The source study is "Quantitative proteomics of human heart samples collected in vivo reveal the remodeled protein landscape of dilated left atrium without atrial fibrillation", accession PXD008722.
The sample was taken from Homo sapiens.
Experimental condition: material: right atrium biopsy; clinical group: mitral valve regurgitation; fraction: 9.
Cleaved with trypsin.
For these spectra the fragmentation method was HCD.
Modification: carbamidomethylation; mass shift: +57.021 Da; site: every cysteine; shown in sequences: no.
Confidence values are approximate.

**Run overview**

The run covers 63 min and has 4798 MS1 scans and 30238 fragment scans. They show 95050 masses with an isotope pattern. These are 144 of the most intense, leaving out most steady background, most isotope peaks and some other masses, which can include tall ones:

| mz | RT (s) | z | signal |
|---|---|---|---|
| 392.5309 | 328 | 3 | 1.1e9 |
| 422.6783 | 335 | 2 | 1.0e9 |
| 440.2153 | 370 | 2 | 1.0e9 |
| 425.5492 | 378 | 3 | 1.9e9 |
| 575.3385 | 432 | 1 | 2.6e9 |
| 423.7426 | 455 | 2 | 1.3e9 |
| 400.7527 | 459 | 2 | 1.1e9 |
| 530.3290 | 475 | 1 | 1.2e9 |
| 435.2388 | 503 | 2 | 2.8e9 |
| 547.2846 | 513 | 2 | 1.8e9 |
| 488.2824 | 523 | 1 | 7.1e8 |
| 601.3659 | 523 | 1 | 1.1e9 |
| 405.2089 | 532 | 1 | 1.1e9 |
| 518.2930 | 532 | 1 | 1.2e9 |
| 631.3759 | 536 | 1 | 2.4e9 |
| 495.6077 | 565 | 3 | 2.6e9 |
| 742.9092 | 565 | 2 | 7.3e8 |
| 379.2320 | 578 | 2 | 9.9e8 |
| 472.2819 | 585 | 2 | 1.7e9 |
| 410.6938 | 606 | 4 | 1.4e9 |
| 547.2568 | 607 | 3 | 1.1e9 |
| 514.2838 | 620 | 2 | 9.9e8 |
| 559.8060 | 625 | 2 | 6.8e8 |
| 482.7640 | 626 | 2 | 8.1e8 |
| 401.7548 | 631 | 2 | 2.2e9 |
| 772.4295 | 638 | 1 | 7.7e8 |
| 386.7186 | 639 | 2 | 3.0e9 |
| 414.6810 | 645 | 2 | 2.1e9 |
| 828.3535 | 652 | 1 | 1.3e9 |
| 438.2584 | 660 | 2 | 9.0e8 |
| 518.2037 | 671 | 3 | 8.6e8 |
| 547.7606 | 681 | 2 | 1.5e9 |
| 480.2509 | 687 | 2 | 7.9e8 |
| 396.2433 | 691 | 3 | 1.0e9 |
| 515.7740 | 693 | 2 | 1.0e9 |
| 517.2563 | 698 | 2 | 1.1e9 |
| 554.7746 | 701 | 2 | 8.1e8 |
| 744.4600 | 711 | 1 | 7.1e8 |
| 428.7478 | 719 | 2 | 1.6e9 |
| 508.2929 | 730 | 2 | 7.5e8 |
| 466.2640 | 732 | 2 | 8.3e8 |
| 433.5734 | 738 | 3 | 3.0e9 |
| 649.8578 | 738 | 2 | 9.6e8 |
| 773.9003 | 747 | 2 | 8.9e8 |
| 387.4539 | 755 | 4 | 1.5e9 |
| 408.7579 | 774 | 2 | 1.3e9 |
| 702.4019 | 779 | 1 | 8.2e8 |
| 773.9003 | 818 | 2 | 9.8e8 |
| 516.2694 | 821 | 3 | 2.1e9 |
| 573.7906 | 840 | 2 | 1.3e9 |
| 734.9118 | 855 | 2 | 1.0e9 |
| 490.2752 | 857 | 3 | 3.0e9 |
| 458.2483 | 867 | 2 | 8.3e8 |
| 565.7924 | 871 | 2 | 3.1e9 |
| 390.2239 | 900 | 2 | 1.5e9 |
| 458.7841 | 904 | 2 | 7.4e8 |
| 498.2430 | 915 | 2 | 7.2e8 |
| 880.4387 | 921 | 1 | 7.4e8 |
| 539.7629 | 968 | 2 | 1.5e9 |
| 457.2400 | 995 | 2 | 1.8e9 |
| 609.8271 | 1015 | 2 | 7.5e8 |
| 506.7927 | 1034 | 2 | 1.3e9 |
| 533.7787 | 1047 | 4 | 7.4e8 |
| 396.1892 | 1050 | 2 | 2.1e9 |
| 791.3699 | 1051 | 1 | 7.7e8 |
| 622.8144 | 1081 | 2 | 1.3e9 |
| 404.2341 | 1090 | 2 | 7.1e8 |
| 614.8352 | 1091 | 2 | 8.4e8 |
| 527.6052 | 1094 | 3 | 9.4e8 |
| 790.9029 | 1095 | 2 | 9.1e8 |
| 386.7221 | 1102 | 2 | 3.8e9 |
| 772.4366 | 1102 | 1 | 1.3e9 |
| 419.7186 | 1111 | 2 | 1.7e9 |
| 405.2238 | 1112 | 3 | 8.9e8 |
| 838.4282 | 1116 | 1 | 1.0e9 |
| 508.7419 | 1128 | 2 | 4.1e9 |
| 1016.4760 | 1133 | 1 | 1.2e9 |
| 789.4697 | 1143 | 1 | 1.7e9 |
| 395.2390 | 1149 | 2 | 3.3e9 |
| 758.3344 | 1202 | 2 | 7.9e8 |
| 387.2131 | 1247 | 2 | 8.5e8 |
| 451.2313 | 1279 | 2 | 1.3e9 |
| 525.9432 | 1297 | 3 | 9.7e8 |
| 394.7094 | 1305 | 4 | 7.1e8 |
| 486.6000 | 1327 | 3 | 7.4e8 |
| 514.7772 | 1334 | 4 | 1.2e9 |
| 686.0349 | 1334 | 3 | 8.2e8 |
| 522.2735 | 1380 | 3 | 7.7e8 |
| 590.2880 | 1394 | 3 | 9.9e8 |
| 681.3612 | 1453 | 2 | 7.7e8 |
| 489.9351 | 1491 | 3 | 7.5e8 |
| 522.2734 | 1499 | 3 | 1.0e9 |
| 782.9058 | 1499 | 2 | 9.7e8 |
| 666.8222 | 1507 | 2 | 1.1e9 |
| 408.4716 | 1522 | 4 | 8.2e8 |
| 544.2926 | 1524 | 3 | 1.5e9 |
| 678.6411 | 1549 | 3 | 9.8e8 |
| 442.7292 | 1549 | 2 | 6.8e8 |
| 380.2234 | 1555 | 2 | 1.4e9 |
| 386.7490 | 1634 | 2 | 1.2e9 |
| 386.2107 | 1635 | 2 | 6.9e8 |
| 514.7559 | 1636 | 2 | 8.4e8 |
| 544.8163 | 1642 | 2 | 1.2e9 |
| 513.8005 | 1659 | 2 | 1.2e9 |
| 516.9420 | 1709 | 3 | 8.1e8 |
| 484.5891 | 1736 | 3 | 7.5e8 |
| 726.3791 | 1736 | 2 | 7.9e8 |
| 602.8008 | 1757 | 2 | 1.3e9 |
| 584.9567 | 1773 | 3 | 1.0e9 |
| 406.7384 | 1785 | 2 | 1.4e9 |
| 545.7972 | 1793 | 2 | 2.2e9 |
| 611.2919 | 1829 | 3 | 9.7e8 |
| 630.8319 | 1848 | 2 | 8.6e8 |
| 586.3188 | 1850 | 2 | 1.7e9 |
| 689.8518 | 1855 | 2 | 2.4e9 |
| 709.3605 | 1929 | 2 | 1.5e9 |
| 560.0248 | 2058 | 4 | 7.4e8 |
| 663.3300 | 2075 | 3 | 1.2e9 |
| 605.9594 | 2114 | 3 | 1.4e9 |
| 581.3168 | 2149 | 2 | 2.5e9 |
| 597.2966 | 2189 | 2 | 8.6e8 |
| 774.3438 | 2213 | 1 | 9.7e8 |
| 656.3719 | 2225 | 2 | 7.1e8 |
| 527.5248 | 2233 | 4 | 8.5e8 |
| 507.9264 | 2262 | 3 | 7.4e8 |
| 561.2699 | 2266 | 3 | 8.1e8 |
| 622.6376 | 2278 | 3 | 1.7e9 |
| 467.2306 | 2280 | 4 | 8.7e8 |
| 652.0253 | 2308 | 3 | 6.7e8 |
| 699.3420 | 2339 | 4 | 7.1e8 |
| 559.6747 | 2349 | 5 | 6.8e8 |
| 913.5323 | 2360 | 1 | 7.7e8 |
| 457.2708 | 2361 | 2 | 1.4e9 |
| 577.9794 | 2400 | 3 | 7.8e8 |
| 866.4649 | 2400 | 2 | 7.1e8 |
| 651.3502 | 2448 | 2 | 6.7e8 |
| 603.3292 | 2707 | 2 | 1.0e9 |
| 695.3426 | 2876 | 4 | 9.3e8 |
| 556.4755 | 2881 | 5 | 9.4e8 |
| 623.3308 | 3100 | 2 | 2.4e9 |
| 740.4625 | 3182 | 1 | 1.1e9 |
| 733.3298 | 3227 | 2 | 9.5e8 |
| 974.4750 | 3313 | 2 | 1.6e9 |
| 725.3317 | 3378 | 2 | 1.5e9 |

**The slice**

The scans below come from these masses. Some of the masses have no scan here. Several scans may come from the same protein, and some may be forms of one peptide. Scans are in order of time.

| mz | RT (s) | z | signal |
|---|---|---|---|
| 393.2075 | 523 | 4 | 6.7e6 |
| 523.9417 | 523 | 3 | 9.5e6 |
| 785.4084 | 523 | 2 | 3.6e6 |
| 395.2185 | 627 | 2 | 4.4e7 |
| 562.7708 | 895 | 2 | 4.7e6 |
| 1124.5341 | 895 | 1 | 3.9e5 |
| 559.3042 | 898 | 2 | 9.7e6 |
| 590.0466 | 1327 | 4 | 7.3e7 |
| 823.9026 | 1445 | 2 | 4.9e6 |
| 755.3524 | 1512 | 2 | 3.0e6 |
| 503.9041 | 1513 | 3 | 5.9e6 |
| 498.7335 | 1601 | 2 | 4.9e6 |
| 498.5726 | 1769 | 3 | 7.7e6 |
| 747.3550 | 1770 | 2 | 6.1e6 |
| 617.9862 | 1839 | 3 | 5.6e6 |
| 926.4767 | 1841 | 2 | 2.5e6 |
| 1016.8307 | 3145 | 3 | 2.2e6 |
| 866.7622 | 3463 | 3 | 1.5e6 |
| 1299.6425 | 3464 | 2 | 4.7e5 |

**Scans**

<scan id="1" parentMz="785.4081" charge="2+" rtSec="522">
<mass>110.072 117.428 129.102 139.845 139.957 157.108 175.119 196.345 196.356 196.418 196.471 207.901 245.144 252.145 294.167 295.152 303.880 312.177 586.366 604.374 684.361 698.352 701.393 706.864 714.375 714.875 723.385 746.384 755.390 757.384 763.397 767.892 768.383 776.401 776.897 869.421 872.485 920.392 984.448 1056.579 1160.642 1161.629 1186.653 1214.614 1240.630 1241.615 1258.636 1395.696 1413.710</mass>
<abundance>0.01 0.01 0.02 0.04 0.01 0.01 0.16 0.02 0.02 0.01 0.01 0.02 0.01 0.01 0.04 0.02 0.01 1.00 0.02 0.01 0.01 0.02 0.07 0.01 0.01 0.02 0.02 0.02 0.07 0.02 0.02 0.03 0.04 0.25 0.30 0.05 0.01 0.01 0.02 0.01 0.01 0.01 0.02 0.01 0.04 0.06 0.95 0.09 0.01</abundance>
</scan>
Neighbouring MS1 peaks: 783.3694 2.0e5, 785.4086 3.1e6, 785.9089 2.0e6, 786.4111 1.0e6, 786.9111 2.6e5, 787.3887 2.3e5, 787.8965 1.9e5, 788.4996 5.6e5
Peak identities: 175.12 y1+ +R; 312.18 y2+ +H; 869.42 y7+; 984.45 y8+ +D; 586.37 b5+; 701.39 b6+ +D; 1056.58 b9+ +QIN; 1258.64 b11+ +SD; 1395.70 b12+ +H; 698.35 b12++; 157.11 y1-H2O+; 294.17 y2-H2O+; 295.15 y2-NH3+; 684.36 b6-NH3+; 1240.63 b11-H2O+; 1241.62 b11-NH3+; 776.40 prec-H2O++; 776.90 prec-NH3++; 110.07 imm. H
Match: KSTLRDQINSDHR, probability 0.90

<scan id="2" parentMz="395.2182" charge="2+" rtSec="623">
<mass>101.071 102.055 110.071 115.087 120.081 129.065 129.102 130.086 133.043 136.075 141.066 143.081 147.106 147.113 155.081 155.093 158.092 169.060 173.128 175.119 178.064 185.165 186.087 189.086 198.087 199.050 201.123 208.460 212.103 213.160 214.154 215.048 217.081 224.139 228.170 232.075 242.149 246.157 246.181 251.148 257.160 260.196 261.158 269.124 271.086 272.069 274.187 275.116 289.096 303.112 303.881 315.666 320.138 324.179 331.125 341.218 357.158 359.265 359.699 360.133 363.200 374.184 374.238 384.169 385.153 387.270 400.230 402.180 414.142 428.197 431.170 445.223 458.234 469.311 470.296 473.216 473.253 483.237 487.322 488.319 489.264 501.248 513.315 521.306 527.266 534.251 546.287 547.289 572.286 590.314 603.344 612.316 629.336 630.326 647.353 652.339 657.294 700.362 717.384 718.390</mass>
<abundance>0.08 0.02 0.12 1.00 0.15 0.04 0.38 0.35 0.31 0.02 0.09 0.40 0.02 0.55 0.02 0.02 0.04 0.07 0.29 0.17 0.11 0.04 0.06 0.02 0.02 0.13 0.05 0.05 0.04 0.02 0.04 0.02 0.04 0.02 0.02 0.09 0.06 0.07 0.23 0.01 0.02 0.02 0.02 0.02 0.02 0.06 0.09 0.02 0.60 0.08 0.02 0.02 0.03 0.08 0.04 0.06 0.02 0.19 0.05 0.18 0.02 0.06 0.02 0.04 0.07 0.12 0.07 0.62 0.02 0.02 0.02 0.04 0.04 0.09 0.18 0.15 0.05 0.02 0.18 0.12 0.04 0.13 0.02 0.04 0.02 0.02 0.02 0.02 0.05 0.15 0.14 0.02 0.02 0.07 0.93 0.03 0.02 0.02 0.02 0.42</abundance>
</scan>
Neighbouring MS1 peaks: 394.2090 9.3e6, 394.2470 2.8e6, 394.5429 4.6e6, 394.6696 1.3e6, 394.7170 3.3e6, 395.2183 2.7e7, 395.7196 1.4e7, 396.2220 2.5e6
Peak identities: 147.11 y1+ +K; 246.18 y2+ +V; 359.27 y3+ +L; 487.32 y4+ +Q; 647.35 y5+ +C; 324.18 y5++; 718.39 y6+ +A; 359.70 y6++; 143.08 b2+ +AA; 303.11 b3+ +C; 431.17 b4+ +Q; 129.10 y1-H2O+; 130.09 y1-NH3+; 228.17 y2-H2O+; 469.31 y4-H2O+; 470.30 y4-NH3+; 630.33 y5-NH3+; 315.67 y5-NH3++; 414.14 b4-NH3+; 115.09 a2+; 275.12 a3+; 185.17 internal LV-CO; 213.16 internal LV; 214.15 internal QL-CO; 232.08 internal AC; 242.15 internal QL; 289.10 internal CQ; 341.22 internal QLV; 360.13 internal ACQ; 402.18 internal CQL; 473.22 internal ACQL; 501.25 internal CQLV; 101.07 imm. Q; 133.04 imm. C(cam)
Match: AACQLVK, probability 0.99
Looks chimeric with: ANDTLVR/2 at m/z 394.72, with 175.12 y1+; 186.09 b2+; 274.19 y2+; 387.27 y3+; 488.32 y4+; 603.34 y5+; 717.38 y6+

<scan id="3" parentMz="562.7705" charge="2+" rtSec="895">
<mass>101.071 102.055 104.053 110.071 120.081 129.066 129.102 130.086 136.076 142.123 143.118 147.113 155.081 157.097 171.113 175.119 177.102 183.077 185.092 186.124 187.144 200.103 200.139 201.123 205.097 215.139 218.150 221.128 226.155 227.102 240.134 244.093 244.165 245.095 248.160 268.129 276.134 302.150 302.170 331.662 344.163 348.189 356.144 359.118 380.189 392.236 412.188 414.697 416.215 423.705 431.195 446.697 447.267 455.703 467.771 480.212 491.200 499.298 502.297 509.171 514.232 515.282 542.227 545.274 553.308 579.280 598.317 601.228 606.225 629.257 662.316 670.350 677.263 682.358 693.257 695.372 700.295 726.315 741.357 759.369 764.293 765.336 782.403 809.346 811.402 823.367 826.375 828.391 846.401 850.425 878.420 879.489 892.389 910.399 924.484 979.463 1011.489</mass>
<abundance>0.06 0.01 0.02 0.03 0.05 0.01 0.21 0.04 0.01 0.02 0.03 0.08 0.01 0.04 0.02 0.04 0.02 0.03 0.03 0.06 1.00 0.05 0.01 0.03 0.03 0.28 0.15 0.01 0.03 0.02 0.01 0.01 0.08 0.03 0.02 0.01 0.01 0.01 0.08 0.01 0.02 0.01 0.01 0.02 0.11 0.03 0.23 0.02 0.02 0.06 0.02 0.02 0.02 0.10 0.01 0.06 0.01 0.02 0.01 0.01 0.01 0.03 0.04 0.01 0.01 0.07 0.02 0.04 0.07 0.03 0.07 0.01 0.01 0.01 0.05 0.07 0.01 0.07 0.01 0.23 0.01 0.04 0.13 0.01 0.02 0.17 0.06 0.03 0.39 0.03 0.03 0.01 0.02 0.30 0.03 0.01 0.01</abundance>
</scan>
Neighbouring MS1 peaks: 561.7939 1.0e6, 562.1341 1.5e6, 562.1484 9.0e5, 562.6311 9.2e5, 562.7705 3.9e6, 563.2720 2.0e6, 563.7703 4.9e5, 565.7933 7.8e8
Peak identities: 147.11 y1+ +K; 218.15 y2+ +A; 480.21 y4+ +M(ox)D; 579.28 y5+ +V; 726.32 y6+ +M(ox); 823.37 y7+ +P; 412.19 y7++; 910.40 y8+ +S; 455.70 y8++; 215.14 b2+ +TI; 302.17 b3+ +S; 129.10 y1-H2O+; 130.09 y1-NH3+; 200.14 y2-H2O+; 201.12 y2-NH3+; 416.22 y4-CH4SO+; 515.28 y5-CH4SO+; 662.32 y6-CH4SO+; 759.37 y7-CH4SO+; 380.19 y7-CH4SO++; 846.40 y8-CH4SO+; 892.39 y8-H2O+; 423.71 y8-CH4SO++; 446.70 y8-H2O++; 187.14 a2+; 157.10 internal SP-CO; 185.09 internal SP; 245.10 internal PM(ox); 344.16 internal PM(ox)V; 431.20 internal SPM(ox)V; 491.20 internal PM(ox)VM(ox); 509.17 internal M(ox)VM(ox)D; 606.23 internal PM(ox)VM(ox)D; 677.26 internal PM(ox)VM(ox)DA; 104.05 imm. M
Match: TISPM(ox)VM(ox)DAK, probability 0.99

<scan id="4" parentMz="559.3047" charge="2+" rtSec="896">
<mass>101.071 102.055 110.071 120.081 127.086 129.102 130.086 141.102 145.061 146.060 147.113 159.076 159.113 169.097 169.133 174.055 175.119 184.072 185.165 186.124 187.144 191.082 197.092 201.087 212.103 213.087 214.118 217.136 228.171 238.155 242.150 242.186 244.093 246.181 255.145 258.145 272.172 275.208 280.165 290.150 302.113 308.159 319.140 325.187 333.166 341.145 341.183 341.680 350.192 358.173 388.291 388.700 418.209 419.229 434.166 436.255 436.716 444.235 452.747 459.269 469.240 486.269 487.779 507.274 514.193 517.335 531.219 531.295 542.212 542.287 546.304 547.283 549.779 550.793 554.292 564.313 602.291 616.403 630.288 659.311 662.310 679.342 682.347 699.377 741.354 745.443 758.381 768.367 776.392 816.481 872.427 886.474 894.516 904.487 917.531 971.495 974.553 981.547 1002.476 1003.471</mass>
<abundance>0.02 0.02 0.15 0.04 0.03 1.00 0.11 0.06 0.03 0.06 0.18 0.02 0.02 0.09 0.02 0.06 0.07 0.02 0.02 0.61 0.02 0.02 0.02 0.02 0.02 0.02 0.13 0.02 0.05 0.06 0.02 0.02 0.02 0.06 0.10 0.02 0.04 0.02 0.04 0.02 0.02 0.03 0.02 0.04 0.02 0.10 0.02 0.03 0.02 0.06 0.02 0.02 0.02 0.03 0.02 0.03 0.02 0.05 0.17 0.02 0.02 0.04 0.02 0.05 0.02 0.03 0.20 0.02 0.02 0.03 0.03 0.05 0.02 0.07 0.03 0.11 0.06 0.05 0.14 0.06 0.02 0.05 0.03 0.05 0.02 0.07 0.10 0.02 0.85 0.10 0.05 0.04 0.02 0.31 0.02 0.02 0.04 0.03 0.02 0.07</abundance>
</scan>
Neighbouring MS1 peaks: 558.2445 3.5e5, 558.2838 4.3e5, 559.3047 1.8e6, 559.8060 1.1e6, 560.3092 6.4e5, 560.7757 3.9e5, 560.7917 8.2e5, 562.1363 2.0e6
Peak identities: 147.11 y1+ +K; 246.18 y2+ +V; 436.26 y3+ +W(kyn); 564.31 y4+ +Q; 679.34 y5+ +D; 776.39 y6+ +P; 388.70 y6++; 904.49 y7+ +K; 452.75 y7++; 214.12 b2+ +NV; 554.29 b5+ +KPD; 682.35 b6+ +Q; 341.68 b6++; 872.43 b7+ +W(kyn); 436.72 b7++; 971.50 b8+ +V; 129.10 y1-H2O+; 130.09 y1-NH3+; 228.17 y2-H2O+; 419.23 y3-NH3+; 546.30 y4-H2O+; 547.28 y4-NH3+; 662.31 y5-NH3+; 758.38 y6-H2O+; 886.47 y7-H2O+; 444.24 y7-NH3++; 197.09 b2-NH3+; 325.19 b3-NH3+; 333.17 b6-NH3++; 186.12 a2+; 550.79 prec-NH3++; 213.09 internal PD; 244.09 internal DQ; 290.15 internal W(kyn)V; 319.14 internal QW(kyn); 341.15 internal PDQ; 341.18 internal KPD; 418.21 internal QW(kyn)V; 434.17 internal DQW(kyn); 469.24 internal KPDQ; 531.22 internal PDQW(kyn); 630.29 internal PDQW(kyn)V; 101.07 imm. Q
Match: NVKPDQW(kyn)VK, probability 0.90

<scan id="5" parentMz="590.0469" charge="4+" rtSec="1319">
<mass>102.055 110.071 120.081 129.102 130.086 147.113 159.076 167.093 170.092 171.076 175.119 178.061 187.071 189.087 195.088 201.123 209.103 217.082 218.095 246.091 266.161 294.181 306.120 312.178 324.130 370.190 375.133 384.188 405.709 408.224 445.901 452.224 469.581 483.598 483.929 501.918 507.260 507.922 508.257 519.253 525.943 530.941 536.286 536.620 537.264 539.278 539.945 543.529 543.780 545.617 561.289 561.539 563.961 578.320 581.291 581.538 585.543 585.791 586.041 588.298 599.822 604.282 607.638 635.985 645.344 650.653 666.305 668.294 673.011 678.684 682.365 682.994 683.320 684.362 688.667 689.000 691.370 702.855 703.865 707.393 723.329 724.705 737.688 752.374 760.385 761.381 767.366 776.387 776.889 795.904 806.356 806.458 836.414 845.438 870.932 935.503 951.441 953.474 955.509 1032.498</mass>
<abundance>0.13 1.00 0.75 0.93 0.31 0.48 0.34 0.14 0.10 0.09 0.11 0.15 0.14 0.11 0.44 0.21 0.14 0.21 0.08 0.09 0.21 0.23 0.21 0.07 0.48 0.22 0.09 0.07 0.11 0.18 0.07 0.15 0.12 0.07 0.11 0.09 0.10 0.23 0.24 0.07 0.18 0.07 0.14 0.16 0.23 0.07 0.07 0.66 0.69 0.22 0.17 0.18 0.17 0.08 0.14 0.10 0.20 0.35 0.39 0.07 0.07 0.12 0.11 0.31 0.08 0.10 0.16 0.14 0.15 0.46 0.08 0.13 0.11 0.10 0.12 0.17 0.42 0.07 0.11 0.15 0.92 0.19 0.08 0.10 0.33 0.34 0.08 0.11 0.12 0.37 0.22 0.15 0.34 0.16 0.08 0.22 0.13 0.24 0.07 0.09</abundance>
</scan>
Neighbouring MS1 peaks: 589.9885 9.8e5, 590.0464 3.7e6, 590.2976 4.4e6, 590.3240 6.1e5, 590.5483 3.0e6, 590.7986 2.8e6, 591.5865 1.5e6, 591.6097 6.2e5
Peak identities: none
Match: no confident match

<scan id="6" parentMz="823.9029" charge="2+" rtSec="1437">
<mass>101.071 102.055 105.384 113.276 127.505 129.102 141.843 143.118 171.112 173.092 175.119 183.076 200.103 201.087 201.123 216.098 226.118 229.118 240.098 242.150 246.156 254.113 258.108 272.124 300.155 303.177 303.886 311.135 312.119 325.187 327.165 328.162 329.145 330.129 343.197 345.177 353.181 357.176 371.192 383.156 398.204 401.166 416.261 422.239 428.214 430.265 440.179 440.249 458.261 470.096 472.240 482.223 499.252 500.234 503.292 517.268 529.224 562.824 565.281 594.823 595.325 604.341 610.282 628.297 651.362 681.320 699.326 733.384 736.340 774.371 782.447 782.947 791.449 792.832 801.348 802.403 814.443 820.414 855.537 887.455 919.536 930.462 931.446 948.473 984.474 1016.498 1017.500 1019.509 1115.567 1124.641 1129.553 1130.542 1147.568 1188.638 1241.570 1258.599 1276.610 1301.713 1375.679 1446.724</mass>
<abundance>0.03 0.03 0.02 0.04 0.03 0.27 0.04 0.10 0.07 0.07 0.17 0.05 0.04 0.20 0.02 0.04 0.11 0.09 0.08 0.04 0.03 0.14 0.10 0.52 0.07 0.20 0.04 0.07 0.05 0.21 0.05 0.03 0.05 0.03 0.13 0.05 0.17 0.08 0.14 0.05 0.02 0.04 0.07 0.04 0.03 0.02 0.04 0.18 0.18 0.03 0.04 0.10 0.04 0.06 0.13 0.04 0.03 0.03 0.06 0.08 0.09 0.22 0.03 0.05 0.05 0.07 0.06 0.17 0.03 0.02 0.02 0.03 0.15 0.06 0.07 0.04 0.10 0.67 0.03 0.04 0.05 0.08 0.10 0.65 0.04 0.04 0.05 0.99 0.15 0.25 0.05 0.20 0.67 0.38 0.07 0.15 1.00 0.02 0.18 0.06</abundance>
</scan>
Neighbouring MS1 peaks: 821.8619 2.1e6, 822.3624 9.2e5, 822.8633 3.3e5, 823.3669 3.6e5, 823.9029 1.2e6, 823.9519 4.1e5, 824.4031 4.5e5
Peak identities: 175.12 y1+ +R; 246.16 y2+ +A; 303.18 y3+ +G; 416.26 y4+ +L; 503.29 y5+ +S; 604.34 y6+ +T; 733.38 y7+ +E; 820.41 y8+ +S; 948.47 y9+ +Q; 1019.51 y10+ +A; 1147.57 y11+ +Q; 1276.61 y12+ +E; 1375.68 y13+ +V; 1446.72 y14+ +A; 201.09 b2+ +EA; 272.12 b3+ +A; 371.19 b4+ +V; 500.23 b5+ +E; 628.30 b6+ +Q; 699.33 b7+ +A; 802.40 y8-H2O+; 930.46 y9-H2O+; 931.45 y9-NH3+; 1129.55 y11-H2O+; 1130.54 y11-NH3+; 565.28 y11-H2O++; 1258.60 y12-H2O+; 183.08 b2-H2O+; 254.11 b3-H2O+; 353.18 b4-H2O+; 482.22 b5-H2O+; 610.28 b6-H2O+; 681.32 b7-H2O+; 102.06 a1+; 173.09 a2+; 343.20 a4+; 472.24 a5+; 143.12 internal AV-CO; 171.11 internal AV; 200.10 internal QA; 201.12 internal SL; 216.10 internal QS; 229.12 internal VE; 240.10 internal EQ-H2O; 242.15 internal AAV; 258.11 internal EQ; 300.16 internal AVE; 311.14 internal EQA-H2O; 328.16 internal QAQ; 329.15 internal EQA; 357.18 internal VEQ; 428.21 internal AVEQ; 101.07 imm. Q
Match: EAAVEQAQSETSLGAR, probability 0.99

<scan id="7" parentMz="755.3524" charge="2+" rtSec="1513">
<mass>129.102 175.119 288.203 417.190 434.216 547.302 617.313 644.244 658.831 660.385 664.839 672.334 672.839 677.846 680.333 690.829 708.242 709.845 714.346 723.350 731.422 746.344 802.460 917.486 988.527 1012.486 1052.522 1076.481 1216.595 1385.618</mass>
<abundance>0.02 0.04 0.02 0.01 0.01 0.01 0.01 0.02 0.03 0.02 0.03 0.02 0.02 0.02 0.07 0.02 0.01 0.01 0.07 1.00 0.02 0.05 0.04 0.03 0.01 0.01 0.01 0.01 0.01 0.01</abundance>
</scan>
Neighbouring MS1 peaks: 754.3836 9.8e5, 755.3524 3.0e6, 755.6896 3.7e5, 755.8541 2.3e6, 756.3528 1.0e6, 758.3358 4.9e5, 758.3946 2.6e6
Peak identities: 175.12 y1+ +R; 434.22 y3+ +CV; 547.30 y4+ +L; 660.39 y5+ +L; 731.42 y6+ +A; 802.46 y7+ +A; 917.49 y8+ +D; 617.31 y10++ +CR; 690.83 y11++ +M(ox); 708.24 b5+; 1076.48 b9+; 417.19 y3-NH3+; 1216.60 y10-NH3+; 658.83 y11-CH4SO++; 644.24 b5-CH4SO+; 1012.49 b9-CH4SO+; 723.35 prec-CH4SO++; 746.34 prec-H2O++
Match: EM(ox)CRDAALLCVR, probability 0.99

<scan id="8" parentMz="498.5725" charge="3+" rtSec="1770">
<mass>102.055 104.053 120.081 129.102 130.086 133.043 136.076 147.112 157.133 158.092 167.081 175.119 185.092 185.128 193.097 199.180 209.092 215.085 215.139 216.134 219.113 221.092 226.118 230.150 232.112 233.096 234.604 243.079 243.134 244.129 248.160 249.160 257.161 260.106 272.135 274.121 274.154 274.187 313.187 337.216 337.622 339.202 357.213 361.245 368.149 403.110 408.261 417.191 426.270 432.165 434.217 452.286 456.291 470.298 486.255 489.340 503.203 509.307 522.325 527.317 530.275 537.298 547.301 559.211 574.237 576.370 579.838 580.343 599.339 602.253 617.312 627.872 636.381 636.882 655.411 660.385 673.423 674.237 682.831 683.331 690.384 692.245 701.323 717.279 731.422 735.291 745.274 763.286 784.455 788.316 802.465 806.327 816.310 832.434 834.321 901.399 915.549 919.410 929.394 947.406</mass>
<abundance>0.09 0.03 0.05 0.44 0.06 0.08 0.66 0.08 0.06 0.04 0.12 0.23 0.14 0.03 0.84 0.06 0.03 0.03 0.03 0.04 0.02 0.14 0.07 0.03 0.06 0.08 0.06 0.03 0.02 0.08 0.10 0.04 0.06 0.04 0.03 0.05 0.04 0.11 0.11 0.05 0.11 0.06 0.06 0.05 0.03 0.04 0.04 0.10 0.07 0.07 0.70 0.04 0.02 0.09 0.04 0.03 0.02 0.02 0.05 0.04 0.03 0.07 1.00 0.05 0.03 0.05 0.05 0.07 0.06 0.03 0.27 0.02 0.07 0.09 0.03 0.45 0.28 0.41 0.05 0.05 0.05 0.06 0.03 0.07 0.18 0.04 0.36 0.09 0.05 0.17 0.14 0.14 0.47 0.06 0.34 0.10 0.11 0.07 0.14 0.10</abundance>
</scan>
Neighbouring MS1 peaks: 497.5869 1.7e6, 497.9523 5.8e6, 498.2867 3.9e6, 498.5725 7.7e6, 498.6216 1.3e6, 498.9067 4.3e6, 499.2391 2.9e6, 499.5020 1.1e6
Relative to scan 7, this peptide measures about 15.99 Da lighter. Recurring here: that scan's y1+, y3+, y4+, y5+, y6+, y7+ and y10++. Shifted by that mass, divided by the ion's charge: scan 7's b5+ to 692.25, y11++ to 682.83.
Peak identities: 175.12 y1+ +R; 274.19 y2+ +V; 434.22 y3+ +C; 547.30 y4+ +L; 274.15 y4++; 660.39 y5+ +L; 731.42 y6+ +A; 802.47 y7+ +A; 537.30 y9++ +RD; 617.31 y10++ +C; 682.83 y11++ +M; 692.25 b5+; 763.29 b6+ +A; 834.32 b7+ +A; 947.41 b8+ +L; 158.09 y1-NH3+; 257.16 y2-NH3+; 417.19 y3-NH3+; 530.28 y4-NH3+; 243.08 b2-H2O+; 403.11 b3-H2O+; 559.21 b4-H2O+; 674.24 b5-H2O+; 337.62 b5-H2O++; 745.27 b6-H2O+; 816.31 b7-H2O+; 929.39 b8-H2O+; 602.25 b10-NH3++; 102.06 a1+; 233.10 a2+; 735.29 a6+; 806.33 a7+; 919.41 a8+; 157.13 internal AL-CO; 185.13 internal AL; 232.11 internal CV-CO; 260.11 internal CV; 272.14 internal RD; 274.12 internal LC; 432.17 internal CRD; 503.20 internal CRDA; 104.05 imm. M; 133.04 imm. C(cam); 683.33 y11++ iso1
Match: EMCRDAALLCVR, probability 0.99
Looks chimeric with: GYLDKLEPSKITK/3 at m/z 497.95, with 147.11 y1+; 221.09 b2+; 248.16 y2+; 361.25 y3+; 489.34 y4+; 576.37 y5+; 673.42 y6+; 690.38 b6+; 915.55 y8+

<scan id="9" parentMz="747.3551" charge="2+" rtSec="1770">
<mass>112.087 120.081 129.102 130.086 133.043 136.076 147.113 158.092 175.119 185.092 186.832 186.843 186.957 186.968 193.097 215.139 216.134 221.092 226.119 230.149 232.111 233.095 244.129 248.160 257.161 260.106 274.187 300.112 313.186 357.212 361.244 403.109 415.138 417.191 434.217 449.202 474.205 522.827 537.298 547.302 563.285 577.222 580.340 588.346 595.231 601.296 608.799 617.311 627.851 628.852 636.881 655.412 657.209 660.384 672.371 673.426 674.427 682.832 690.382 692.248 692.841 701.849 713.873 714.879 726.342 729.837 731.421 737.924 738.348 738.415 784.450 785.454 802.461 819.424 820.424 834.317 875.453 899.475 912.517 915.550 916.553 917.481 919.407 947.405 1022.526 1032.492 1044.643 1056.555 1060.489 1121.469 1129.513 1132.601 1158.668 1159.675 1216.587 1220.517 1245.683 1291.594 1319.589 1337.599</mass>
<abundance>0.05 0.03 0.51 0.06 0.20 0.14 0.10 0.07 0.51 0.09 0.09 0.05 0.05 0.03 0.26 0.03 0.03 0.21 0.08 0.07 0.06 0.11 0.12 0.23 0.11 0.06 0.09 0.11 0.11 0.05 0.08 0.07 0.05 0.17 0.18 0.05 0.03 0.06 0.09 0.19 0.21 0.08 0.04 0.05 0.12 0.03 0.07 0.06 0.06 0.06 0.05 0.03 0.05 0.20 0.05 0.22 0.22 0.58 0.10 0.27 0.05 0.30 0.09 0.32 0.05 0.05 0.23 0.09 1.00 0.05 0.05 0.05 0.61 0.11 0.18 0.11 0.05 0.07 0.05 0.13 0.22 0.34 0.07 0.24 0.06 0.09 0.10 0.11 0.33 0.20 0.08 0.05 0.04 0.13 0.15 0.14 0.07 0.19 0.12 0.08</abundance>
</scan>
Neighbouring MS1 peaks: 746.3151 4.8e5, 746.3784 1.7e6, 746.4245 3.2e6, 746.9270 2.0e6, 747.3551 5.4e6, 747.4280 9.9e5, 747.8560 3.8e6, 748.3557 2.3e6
Same neutral mass as scan 8, in a different charge state and at about the same time. Recurring here: that scan's y3+, y4+, y5+, y6+, y7+, y9++, y10++ and y11++.
Peak identities: 175.12 y1+ +R; 274.19 y2+ +V; 434.22 y3+ +C; 547.30 y4+ +L; 660.38 y5+ +L; 731.42 y6+ +A; 802.46 y7+ +A; 917.48 y8+ +D; 537.30 y9++ +R; 617.31 y10++ +C; 682.83 y11++ +M; 577.22 b4+; 692.25 b5+ +D; 834.32 b7+ +AA; 947.41 b8+ +L; 474.21 b8++; 1060.49 b9+ +L; 1220.52 b10+ +C; 1319.59 b11+ +V; 158.09 y1-NH3+; 257.16 y2-NH3+; 417.19 y3-NH3+; 899.48 y8-H2O+; 1056.56 y9-NH3+; 1216.59 y10-NH3+; 608.80 y10-NH3++; 403.11 b3-H2O+; 233.10 a2+; 919.41 a8+; 1032.49 a9+; 1291.59 a11+; 738.35 prec-H2O++; 232.11 internal CV-CO; 260.11 internal CV; 112.09 imm. R-NH3; 133.04 imm. C(cam)
Match: EMCRDAALLCVR, probability 0.99

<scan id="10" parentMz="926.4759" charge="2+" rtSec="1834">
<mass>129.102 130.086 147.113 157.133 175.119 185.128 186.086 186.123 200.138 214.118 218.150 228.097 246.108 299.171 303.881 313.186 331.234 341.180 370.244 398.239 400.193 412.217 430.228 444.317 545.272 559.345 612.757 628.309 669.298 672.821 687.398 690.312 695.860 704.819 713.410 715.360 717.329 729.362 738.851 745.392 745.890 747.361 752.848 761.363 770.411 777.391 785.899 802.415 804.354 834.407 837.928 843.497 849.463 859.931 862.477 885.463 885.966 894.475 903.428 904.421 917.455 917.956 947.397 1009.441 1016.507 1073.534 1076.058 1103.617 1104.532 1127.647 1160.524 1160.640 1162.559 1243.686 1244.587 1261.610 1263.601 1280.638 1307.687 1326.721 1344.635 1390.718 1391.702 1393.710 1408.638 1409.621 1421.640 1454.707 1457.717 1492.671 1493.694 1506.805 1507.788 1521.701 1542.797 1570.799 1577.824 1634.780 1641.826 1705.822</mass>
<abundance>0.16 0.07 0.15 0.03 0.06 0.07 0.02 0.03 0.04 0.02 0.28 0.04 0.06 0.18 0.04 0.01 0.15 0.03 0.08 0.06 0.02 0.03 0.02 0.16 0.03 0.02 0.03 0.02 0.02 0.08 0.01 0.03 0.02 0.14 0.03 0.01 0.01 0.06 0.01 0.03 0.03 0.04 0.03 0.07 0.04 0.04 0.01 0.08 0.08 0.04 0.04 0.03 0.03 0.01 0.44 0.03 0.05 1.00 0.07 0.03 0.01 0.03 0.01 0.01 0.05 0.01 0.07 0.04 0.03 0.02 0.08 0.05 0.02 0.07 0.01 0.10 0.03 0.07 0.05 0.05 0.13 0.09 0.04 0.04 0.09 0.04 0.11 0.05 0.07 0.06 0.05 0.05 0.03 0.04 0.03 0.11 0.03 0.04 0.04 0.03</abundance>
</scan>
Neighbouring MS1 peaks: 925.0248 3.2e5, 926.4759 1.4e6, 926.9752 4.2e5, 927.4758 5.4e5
Peak identities: 147.11 y1+ +K; 218.15 y2+ +A; 331.23 y3+ +L; 444.32 y4+ +L; 559.35 y5+ +D; 687.40 y6+ +Q; 843.50 y7+ +R; 1103.62 y9+ +PY; 1160.64 y10+ +G; 1307.69 y11+ +M(ox); 1454.71 y12+ +M(ox); 777.39 y13++ +V; 834.41 y14++ +N; 185.13 b2+ +LA; 299.17 b3+ +N; 398.24 b4+ +V; 545.27 b5+ +M(ox); 1009.44 b9+; 1408.64 b12+ +RQD; 704.82 b12++; 1521.70 b13+ +L; 761.36 b13++; 1634.78 b14+ +L; 1705.82 b15+ +A; 129.10 y1-H2O+; 130.09 y1-NH3+; 200.14 y2-H2O+; 1390.72 y12-CH4SO+; 745.39 y13-CH4SO++; 802.42 y14-CH4SO++; 628.31 b6-CH4SO+; 1344.64 b12-CH4SO+; 1457.72 b13-CH4SO+; 752.85 b13-NH3++; 1570.80 b14-CH4SO+; 157.13 a2+; 370.24 a4+; 894.48 prec-CH4SO++; 917.46 prec-H2O++; 917.96 prec-NH3++; 400.19 internal RQD; 745.89 y13-CH4SO++ iso1
Match: LANVM(ox)M(ox)GPYRQDLLAK, probability 0.99

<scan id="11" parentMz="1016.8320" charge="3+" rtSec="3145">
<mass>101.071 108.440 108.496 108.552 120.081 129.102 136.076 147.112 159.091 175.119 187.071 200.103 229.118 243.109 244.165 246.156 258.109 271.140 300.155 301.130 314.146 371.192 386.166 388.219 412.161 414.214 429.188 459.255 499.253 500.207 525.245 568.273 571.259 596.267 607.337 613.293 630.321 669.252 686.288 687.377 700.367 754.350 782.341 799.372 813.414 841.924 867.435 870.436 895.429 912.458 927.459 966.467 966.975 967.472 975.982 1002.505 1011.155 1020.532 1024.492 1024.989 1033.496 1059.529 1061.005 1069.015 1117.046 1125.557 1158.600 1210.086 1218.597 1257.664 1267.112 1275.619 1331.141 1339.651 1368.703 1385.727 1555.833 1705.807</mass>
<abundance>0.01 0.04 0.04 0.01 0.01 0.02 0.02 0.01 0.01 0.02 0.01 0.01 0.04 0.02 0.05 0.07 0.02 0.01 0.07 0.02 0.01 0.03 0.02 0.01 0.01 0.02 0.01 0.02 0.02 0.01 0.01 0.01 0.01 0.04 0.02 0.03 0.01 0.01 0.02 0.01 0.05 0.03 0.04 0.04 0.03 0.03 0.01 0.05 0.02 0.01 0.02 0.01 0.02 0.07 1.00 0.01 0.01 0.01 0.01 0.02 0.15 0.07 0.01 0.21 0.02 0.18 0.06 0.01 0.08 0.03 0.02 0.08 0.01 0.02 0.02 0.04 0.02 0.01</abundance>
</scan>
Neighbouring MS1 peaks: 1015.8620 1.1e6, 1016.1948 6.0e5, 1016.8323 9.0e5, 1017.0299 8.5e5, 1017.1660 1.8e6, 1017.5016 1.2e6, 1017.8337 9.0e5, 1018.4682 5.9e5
Peak identities: 175.12 y1+ +R; 246.16 y2+ +A; 687.38 y7+; 607.34 y11++; 700.37 y13++ +GE; 813.41 y15++ +PE; 841.92 y16++ +G; 870.44 y17++ +G; 927.46 y18++ +N; 975.98 y19++ +P; 1033.50 y20++ +D; 1069.02 y21++ +A; 1125.56 y22++ +L; 1218.60 y23++ +W; 1275.62 y24++ +N; 1339.65 y25++ +Q; 229.12 b2+ +ID; 300.16 b3+ +A; 371.19 b4+ +A; 499.25 b5+ +Q; 613.29 b6+ +N; 799.37 b7+ +W; 912.46 b8+ +L; 966.98 y19-H2O++; 967.47 y19-NH3++; 1024.49 y20-H2O++; 1024.99 y20-NH3++; 1117.05 y22-NH3++; 1267.11 y24-NH3++; 1331.14 y25-NH3++; 596.27 b6-NH3+; 782.34 b7-NH3+; 895.43 b8-NH3+; 966.47 b9-NH3+; 1011.16 prec-NH3+++; 187.07 internal DA; 200.10 internal AQ; 243.11 internal QN; 258.11 internal EQ; 271.14 internal AAQ; 301.13 internal NW; 314.15 internal AQN; 386.17 internal DAAQ; 414.21 internal NWL; 429.19 internal QNW; 101.07 imm. Q; 159.09 imm. W
Match: IDAAQNWLADPNGGPEGEEQIRGALAEAR, probability 0.99

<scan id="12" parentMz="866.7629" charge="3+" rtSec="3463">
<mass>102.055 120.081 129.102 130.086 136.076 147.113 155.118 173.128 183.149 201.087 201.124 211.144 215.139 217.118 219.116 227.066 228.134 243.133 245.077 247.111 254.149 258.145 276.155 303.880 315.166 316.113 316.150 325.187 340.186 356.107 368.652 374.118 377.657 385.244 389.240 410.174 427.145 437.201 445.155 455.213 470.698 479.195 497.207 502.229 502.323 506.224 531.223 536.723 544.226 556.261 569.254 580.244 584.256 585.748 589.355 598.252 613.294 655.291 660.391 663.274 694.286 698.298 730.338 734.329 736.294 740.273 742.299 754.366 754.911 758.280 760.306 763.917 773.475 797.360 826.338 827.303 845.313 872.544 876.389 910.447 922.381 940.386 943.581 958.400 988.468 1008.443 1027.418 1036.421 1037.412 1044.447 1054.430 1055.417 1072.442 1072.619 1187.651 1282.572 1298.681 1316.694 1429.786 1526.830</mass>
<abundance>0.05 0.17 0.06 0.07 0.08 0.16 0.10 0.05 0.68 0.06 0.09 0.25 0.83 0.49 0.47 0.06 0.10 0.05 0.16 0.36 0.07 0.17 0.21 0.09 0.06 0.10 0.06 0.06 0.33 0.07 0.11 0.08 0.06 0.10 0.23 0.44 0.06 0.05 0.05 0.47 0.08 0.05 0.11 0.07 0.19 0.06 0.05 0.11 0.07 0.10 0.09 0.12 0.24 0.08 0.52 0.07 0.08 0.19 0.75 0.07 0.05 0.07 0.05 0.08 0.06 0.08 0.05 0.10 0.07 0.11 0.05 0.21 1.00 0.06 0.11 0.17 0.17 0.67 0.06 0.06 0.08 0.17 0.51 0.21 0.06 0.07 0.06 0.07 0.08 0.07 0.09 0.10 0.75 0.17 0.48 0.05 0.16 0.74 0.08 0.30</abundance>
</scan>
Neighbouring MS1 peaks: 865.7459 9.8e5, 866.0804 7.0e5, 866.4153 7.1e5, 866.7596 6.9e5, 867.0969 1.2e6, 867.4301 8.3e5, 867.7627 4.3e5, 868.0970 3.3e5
Peak identities: 147.11 y1+ +K; 276.16 y2+ +E; 389.24 y3+ +L; 502.32 y4+ +L; 589.36 y5+ +S; 660.39 y6+ +A; 773.48 y7+ +I; 872.54 y8+ +V; 943.58 y9+ +A; 1072.62 y10+ +E; 1187.65 y11+ +D; 1316.69 y12+ +E; 1429.79 y13+ +I; 1526.83 y14+ +P; 763.92 y14++; 247.11 b2+ +M(ox)V; 410.17 b3+ +Y; 497.21 b4+ +S; 598.25 b5+ +T; 758.28 b6+ +C; 845.31 b7+ +S; 958.40 b8+ +L; 1072.44 b9+ +N; 1282.57 b11+ +PI; 129.10 y1-H2O+; 130.09 y1-NH3+; 258.15 y2-H2O+; 1298.68 y12-H2O+; 754.91 y14-H2O++; 479.20 b4-H2O+; 580.24 b5-H2O+; 694.29 b6-CH4SO+; 740.27 b6-H2O+; 827.30 b7-H2O+; 940.39 b8-H2O+; 1008.44 b9-CH4SO+; 1054.43 b9-H2O+; 1055.42 b9-NH3+; 219.12 a2+; 1044.45 a9+; 173.13 internal SL-CO; 183.15 internal PI-CO; 201.09 internal EA; 201.12 internal SL; 211.14 internal PI; 215.14 internal IE-CO; 227.07 internal ED-H2O; 228.13 internal LN; 243.13 internal IE; 245.08 internal ED; 315.17 internal SLN; 316.11 internal DEA; 325.19 internal LNP; 340.19 internal PIE; 356.11 internal EDE-H2O; 374.12 internal EDE; 385.24 internal IASL; 445.16 internal EDEA; 455.21 internal PIED; 584.26 internal PIEDE; 655.29 internal PIEDEA; 102.06 imm. E; 136.08 imm. Y
Match: M(ox)VYSTCSLNPIEDEAVIASLLEK, probability 0.99

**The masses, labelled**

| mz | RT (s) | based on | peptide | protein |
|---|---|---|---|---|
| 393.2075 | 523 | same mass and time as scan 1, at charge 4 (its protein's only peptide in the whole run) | KSTLRDQINSDHR | SF3A3 (rests on one peptide) |
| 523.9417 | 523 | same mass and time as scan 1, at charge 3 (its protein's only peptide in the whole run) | KSTLRDQINSDHR | SF3A3 (rests on one peptide) |
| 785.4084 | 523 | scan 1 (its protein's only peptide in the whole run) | KSTLRDQINSDHR | SF3A3 (rests on one peptide) |
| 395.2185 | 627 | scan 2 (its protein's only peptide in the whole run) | AACQLVK | WDR37 (rests on one peptide) |
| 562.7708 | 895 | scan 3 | TISPM(ox)VM(ox)DAK | VCL |
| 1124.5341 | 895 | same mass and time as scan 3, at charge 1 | TISPM(ox)VM(ox)DAK | VCL |
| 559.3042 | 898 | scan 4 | NVKPDQW(kyn)VK | NPEPPS |
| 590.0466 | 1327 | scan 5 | not assigned | - |
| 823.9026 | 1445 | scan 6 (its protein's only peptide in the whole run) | EAAVEQAQSETSLGAR | DNAJB6 (rests on one peptide) |
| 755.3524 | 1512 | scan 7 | EM(ox)CRDAALLCVR | ATAD1 |
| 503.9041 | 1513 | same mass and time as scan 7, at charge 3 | EM(ox)CRDAALLCVR | ATAD1 |
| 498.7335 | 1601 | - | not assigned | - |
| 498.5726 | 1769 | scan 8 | EMCRDAALLCVR | ATAD1 |
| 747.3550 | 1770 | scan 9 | EMCRDAALLCVR | ATAD1 |
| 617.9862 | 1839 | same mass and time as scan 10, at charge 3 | LANVM(ox)M(ox)GPYRQDLLAK | VCL |
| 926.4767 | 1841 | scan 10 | LANVM(ox)M(ox)GPYRQDLLAK | VCL |
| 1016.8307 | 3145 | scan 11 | IDAAQNWLADPNGGPEGEEQIRGALAEAR | VCL |
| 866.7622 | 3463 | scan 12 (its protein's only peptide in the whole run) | M(ox)VYSTCSLNPIEDEAVIASLLEK | NSUN2 (rests on one peptide) |
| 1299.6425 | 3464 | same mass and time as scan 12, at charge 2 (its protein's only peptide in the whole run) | M(ox)VYSTCSLNPIEDEAVIASLLEK | NSUN2 (rests on one peptide) |

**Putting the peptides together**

- Scans 3, 10 and 11: 3 peptides of Vinculin (VCL, P18206). These scans cover residues 388-416, 529-544 and 793-802 of its 1134 residues.